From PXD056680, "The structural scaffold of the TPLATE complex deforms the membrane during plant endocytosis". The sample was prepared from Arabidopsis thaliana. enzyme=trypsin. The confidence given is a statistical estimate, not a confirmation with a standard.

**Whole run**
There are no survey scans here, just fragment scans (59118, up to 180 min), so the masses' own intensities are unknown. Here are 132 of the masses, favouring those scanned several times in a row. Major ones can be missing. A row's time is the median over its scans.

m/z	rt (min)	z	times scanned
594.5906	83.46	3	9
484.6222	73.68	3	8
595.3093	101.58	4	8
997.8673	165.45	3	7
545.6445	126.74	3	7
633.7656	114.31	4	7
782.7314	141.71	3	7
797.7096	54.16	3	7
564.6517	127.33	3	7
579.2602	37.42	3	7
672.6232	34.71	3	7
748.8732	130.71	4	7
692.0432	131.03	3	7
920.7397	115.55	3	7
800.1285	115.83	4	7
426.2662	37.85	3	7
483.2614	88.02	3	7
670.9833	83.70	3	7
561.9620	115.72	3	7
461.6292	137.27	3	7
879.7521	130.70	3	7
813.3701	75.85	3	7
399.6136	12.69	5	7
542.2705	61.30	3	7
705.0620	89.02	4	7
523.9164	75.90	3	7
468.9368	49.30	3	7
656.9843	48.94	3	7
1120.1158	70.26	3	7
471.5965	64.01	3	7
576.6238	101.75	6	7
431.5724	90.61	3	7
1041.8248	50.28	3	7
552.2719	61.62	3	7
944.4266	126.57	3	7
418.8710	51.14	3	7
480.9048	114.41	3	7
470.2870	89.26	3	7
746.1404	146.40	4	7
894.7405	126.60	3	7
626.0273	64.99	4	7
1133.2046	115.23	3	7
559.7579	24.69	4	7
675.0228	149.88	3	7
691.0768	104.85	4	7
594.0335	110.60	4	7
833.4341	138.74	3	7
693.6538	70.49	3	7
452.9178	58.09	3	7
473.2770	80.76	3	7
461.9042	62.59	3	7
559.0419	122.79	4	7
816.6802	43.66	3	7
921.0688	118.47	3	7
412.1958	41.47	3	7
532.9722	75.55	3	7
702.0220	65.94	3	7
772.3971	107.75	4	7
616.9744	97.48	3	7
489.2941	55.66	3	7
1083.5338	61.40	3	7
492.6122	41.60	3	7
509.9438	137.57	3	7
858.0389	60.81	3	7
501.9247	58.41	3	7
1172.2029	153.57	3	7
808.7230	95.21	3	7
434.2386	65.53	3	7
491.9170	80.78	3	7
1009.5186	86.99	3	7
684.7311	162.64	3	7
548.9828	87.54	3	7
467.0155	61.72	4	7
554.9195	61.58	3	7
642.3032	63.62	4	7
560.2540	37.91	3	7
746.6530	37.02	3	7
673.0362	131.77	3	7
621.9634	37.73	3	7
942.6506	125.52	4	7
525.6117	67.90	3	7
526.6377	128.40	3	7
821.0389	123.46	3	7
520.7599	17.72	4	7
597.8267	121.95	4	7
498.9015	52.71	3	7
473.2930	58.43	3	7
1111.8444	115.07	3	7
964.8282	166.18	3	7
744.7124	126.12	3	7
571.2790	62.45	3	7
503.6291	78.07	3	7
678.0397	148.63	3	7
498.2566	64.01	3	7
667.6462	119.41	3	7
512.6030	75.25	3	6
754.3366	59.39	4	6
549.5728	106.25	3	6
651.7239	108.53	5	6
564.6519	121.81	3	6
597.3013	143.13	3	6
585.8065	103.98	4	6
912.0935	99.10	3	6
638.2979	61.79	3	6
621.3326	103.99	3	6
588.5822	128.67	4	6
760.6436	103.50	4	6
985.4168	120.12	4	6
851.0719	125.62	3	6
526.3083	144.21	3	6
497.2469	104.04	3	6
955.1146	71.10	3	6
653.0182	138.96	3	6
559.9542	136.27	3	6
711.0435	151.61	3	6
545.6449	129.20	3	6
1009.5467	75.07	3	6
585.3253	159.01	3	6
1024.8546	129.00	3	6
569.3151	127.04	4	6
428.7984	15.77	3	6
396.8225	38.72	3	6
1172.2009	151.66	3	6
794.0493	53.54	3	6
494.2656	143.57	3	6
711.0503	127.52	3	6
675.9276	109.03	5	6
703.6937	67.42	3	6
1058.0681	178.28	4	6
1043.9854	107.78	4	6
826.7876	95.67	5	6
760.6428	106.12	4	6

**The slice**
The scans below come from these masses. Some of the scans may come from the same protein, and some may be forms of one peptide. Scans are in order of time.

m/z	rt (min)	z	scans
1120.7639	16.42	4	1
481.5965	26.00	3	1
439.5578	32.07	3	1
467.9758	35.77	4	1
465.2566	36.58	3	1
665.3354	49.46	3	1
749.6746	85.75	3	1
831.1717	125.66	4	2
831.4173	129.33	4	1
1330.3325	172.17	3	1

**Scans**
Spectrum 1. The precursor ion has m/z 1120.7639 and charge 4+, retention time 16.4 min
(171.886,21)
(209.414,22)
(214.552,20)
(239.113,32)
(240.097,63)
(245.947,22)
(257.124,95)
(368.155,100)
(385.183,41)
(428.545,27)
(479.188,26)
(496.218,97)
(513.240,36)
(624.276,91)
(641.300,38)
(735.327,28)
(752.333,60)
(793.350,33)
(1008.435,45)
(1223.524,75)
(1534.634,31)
Match: [-17.0265]-QQQQQQQQQQQQQQQQQQQQQQQQTVSQNTNSDQSSR
Match confidence: uncertain
Alternatives: n/a
Protein: Transcriptional corepressor SEUSS (SEU, Q8W234), if the peptide is right
Interpreted peaks: [(240.097, "b2"), (257.124, "internal-QQ"), (368.155, "b3"), (385.183, "internal-QQQ"), (479.188, "b4-NH3"), (496.218, "b4"), (513.240, "internal-QQQQ"), (624.276, "b5"), (752.333, "b6"), (793.350, "y7"), (1008.435, "b8"), (1223.524, "y11")]

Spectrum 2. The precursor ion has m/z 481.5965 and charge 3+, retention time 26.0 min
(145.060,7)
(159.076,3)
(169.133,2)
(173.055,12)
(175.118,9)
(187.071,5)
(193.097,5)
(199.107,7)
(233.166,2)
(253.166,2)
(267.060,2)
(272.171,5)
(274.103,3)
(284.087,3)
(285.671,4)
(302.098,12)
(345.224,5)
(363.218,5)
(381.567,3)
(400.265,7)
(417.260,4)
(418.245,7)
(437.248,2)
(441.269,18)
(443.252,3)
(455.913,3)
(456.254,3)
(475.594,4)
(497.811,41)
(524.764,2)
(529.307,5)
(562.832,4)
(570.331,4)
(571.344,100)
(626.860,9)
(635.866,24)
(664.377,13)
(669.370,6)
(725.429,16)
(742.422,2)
Match: DGEFLRPVEKPR
Match confidence: secure
Alternatives: n/a
Protein: hypothetical protein (AT9943_LOCUS7578, A0A7G2EAU4)
Interpreted peaks: [(145.060, "a2"), (159.076, "internal-GE-CO"), (173.055, "b2"), (175.118, "y1"), (187.071, "internal-GE"), (272.171, "y2"), (274.103, "a3"), (284.087, "b3-H2O"), (302.098, "b3"), (363.218, "y6²⁺"), (400.265, "y3"), (417.260, "internal-FLR"), (441.269, "y7²⁺"), (443.252, "y11³⁺"), (475.594, "precursor-H2O³⁺"), (497.811, "y8²⁺"), (529.307, "y4"), (562.832, "y9-NH3²⁺"), (571.344, "y9²⁺"), (626.860, "y10-H2O²⁺"), (635.866, "y10²⁺"), (664.377, "y11²⁺"), (725.429, "y6")]

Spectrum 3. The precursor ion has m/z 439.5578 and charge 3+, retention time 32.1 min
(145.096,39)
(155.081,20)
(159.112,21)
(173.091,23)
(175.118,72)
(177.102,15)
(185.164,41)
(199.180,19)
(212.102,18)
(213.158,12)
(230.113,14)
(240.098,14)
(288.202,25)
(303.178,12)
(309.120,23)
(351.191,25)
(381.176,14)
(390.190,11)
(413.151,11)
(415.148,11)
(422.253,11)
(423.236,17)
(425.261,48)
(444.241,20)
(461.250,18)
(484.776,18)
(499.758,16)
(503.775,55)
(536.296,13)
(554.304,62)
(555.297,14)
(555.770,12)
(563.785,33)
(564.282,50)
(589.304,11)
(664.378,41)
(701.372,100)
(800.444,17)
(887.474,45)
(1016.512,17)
Match: ATQESVFEHLR
Match confidence: secure
Alternatives: n/a
Protein: Transcriptional corepressor SEUSS (SEU, Q8W234)
Interpreted peaks: [(145.096, "a2"), (155.081, "b2-H2O"), (173.091, "b2"), (175.118, "y1"), (212.102, "internal-TQ-H2O"), (230.113, "internal-TQ"), (288.202, "y2"), (351.191, "y5²⁺"), (425.261, "y3"), (444.241, "y7²⁺"), (499.758, "y8-H2O²⁺"), (536.296, "y4-H2O"), (554.304, "y4"), (563.785, "y9-H2O²⁺"), (564.282, "y9-NH3²⁺"), (701.372, "y5"), (800.444, "y6"), (887.474, "y7"), (1016.512, "y8")]

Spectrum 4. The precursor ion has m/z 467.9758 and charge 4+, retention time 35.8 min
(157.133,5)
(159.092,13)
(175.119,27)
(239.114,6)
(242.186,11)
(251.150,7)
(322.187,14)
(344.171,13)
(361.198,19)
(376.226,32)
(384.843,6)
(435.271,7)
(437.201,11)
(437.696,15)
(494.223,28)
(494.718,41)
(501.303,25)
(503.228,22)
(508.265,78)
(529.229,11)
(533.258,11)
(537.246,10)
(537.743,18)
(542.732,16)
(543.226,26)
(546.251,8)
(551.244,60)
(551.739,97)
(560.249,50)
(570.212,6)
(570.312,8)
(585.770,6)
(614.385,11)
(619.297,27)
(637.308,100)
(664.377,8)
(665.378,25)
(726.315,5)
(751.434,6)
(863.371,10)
Match: QQHRPEDNNIEFWR
Match confidence: probable
Alternatives: n/a
Protein: Transcriptional corepressor SEUSS (SEU, Q8W234)
Interpreted peaks: [(159.092, "immonium W"), (175.119, "y1"), (239.114, "b2-H2O"), (344.171, "y2-NH3"), (361.198, "y2"), (437.201, "b7-H2O²⁺"), (437.696, "b7-NH3²⁺"), (494.223, "b8-H2O²⁺"), (494.718, "b8-NH3²⁺"), (503.228, "b8²⁺"), (508.265, "y3"), (533.258, "b4-NH3"), (551.244, "b9-H2O²⁺"), (551.739, "b9-NH3²⁺"), (560.249, "b9²⁺"), (570.212, "internal-PEDNN"), (619.297, "y4-H2O"), (637.308, "y4")]

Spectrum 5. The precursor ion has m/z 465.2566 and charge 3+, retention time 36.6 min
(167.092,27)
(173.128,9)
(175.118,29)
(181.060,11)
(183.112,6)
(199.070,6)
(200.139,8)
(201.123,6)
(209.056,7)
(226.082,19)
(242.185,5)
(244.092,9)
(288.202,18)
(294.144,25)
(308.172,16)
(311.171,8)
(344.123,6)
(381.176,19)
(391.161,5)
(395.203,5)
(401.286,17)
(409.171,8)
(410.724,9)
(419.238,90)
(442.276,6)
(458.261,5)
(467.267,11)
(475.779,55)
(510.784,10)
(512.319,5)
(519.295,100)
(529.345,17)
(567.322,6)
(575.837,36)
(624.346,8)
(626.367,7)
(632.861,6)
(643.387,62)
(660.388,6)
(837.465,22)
Match: ENLSLH[+57.0215]NQLIR
Match confidence: probable
Alternatives: n/a
Protein: hypothetical protein (AT9943_LOCUS7578, A0A7G2EAU4)
Interpreted peaks: [(173.128, "internal-LS-CO"), (175.118, "y1"), (183.112, "internal-LS-H2O"), (201.123, "internal-LS"), (226.082, "b2-H2O"), (244.092, "b2"), (288.202, "y2"), (308.172, "internal-LH[+57.0215]"), (395.203, "internal-SLH[+57.0215]"), (401.286, "y3"), (410.724, "y6-NH3²⁺"), (419.238, "y6²⁺"), (467.267, "y7-NH3²⁺"), (475.779, "y7²⁺"), (510.784, "y8-NH3²⁺"), (512.319, "y4-NH3"), (519.295, "y8²⁺"), (529.345, "y4"), (567.322, "y9-NH3²⁺"), (575.837, "y9²⁺"), (624.346, "y10-NH3²⁺"), (626.367, "y5-NH3"), (632.861, "y10²⁺"), (643.387, "y5"), (837.465, "y6")]

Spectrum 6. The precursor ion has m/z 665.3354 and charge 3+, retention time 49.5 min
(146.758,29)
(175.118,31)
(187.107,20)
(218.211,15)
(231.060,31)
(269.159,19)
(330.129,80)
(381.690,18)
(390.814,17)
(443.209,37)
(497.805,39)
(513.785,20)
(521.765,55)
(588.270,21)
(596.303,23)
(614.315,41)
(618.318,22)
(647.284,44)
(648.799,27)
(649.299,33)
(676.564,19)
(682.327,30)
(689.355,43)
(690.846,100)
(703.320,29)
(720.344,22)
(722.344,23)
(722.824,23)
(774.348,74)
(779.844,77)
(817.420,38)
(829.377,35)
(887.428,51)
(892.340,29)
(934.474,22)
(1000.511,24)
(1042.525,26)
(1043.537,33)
Match: TGPSSALPGPSPQQASDQLR
Match confidence: probable
Alternatives: n/a
Protein: Transcriptional corepressor SEUSS (SEU, Q8W234)
Interpreted peaks: [(175.118, "y1"), (521.765, "y9²⁺"), (596.303, "b7-H2O"), (614.315, "b7"), (618.318, "y5"), (682.327, "y13-NH3²⁺"), (689.355, "y6"), (690.846, "y13²⁺"), (817.420, "y7"), (1042.525, "y9"), (1043.537, "y9 13C")]

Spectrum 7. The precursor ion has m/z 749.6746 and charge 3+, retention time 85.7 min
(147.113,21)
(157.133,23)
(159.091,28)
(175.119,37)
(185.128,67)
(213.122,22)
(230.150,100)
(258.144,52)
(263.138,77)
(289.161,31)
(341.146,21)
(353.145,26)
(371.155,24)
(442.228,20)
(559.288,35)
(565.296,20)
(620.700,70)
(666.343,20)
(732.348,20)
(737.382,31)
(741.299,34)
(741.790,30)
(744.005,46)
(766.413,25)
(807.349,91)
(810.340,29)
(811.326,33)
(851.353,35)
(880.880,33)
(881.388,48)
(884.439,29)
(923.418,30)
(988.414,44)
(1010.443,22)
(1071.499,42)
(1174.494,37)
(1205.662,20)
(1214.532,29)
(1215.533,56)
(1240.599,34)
Match: QTTGVFPQDVWHC[+57.0215]EIC[+57.0215]NR
Match confidence: probable
Alternatives: n/a
Protein: Transcriptional corepressor SEUSS (SEU, Q8W234)
Interpreted peaks: [(159.091, "immonium W"), (175.119, "y1"), (258.144, "internal-TGV"), (289.161, "y2"), (341.146, "internal-PQD"), (371.155, "b4-NH3"), (744.005, "precursor-NH3³⁺"), (807.349, "y12²⁺"), (851.353, "y6"), (880.880, "y13²⁺"), (881.388, "y13²⁺ 13C"), (988.414, "y7"), (1174.494, "y8")]

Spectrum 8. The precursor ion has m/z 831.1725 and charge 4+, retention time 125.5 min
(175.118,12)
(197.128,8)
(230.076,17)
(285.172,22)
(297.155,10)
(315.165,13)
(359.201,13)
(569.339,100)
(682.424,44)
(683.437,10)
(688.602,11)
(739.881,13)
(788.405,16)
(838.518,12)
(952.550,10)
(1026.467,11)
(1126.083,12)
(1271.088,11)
Match: GDGLEQSGTLIPNHSQHEPVWSNGVLPISPR
Match confidence: probable
Alternatives: n/a
Protein: hypothetical protein (AT9943_LOCUS7578, A0A7G2EAU4)
Interpreted peaks: [(175.118, "y1"), (197.128, "internal-PV"), (230.076, "b3"), (285.172, "y5²⁺"), (359.201, "y3"), (569.339, "y5"), (682.424, "y6"), (838.518, "y8"), (952.550, "y9"), (1126.083, "y20²⁺"), (1271.088, "b24²⁺")]

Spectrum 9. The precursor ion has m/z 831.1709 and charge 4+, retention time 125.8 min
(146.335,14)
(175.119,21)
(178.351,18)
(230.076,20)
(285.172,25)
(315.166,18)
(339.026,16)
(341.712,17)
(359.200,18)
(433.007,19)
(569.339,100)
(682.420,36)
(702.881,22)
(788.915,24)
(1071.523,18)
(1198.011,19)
The same precursor as scan 8 and at about the same time. The peaks in common include scan 8's b3, y1, y3, y5, y5²⁺ and y6.
Match: GDGLEQSGTLIPNHSQHEPVWSNGVLPISPR
Match confidence: uncertain
Alternatives: n/a
Protein: hypothetical protein (AT9943_LOCUS7578, A0A7G2EAU4), if the peptide is right
Interpreted peaks: [(175.119, "y1"), (230.076, "b3"), (285.172, "y5²⁺"), (341.712, "y6²⁺"), (359.200, "y3"), (569.339, "y5"), (682.420, "y6"), (702.881, "y13-NH3²⁺"), (1071.523, "b11")]

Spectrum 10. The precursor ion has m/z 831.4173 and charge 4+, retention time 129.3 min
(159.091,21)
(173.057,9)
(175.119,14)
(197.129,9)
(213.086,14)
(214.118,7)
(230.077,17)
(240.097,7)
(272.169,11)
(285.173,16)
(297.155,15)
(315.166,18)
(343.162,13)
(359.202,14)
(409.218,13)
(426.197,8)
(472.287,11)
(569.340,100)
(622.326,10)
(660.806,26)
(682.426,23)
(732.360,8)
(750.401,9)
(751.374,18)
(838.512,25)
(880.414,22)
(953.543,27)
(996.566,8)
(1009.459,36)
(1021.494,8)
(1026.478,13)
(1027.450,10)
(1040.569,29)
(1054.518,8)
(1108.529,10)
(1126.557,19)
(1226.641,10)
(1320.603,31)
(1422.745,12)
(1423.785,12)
Compared with scan 8, the neutral mass is about 0.98 Da heavier. Recurring here: scan 8's b3, y1, y3, y5, y5²⁺, y6 and y8. Moved by the same mass, divided by the ion's charge: scan 8's y9 to 953.543, y20²⁺ to 1126.557.
Match: GDGLEQSGTLIPNHSQHEPVWSN[+0.9840]GVLPISPR
Match confidence: probable
Alternatives: n/a
Protein: hypothetical protein (AT9943_LOCUS7578, A0A7G2EAU4)
Interpreted peaks: [(159.091, "immonium W"), (173.057, "b2"), (175.119, "y1"), (197.129, "internal-PV"), (230.077, "b3"), (272.169, "y2"), (285.173, "y5²⁺"), (315.166, "a4"), (343.162, "b4"), (359.202, "y3"), (472.287, "y4"), (569.340, "y5"), (682.426, "y6"), (751.374, "y20³⁺"), (838.512, "y8"), (953.543, "y9"), (1040.569, "y10"), (1054.518, "b11-NH3"), (1126.557, "y20²⁺"), (1226.641, "y11")]

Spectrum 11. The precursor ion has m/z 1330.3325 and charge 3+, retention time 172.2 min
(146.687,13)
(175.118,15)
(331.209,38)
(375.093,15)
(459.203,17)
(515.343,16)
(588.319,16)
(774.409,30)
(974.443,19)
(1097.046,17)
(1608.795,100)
Match: TASLPDEYFVVLVGDMITEDALPTYQTMINTLDGVR selected as M+1
Match confidence: uncertain
Alternatives: n/a
Protein: Stearoyl-[acyl-carrier-protein] 9-desaturase 6, chloroplastic (S-ACP-DES6, Q84VY3), if the peptide is right
Interpreted peaks: [(175.118, "y1"), (331.209, "y3"), (774.409, "y7"), (1608.795, "y14")]

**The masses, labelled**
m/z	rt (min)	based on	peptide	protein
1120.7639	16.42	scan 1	[-17.0265]-QQQQQQQQQQQQQQQQQQQQQQQQTVSQNTNSDQSSR (uncertain)	SEU, if the peptide is right
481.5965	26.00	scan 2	DGEFLRPVEKPR	hypothetical protein (A0A7G2EAU4)
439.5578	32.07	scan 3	ATQESVFEHLR	SEU
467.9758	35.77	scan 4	QQHRPEDNNIEFWR	SEU
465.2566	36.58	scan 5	ENLSLH[+57.0215]NQLIR	hypothetical protein (A0A7G2EAU4)
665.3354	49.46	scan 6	TGPSSALPGPSPQQASDQLR	SEU
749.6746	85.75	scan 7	QTTGVFPQDVWHC[+57.0215]EIC[+57.0215]NR	SEU
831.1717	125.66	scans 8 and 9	GDGLEQSGTLIPNHSQHEPVWSNGVLPISPR	hypothetical protein (A0A7G2EAU4)
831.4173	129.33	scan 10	GDGLEQSGTLIPNHSQHEPVWSN[+0.9840]GVLPISPR	hypothetical protein (A0A7G2EAU4)
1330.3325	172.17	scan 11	TASLPDEYFVVLVGDMITEDALPTYQTMINTLDGVR selected as M+1 (uncertain)	S-ACP-DES6, if the peptide is right

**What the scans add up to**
- Scans 2, 5, 8 and 10: 3 peptides of hypothetical protein (AT9943_LOCUS7578, A0A7G2EAU4). These scans cover residues 58-68, 99-129 and 189-200 of its 426 residues. Scan 9 may belong here too.
- Scans 3, 4, 6 and 7: 4 peptides of Transcriptional corepressor SEUSS (SEU, Q8W234). These scans cover residues 317-330, 355-372, 424-434 and 570-589 of its 877 residues. Scan 1 may belong here too.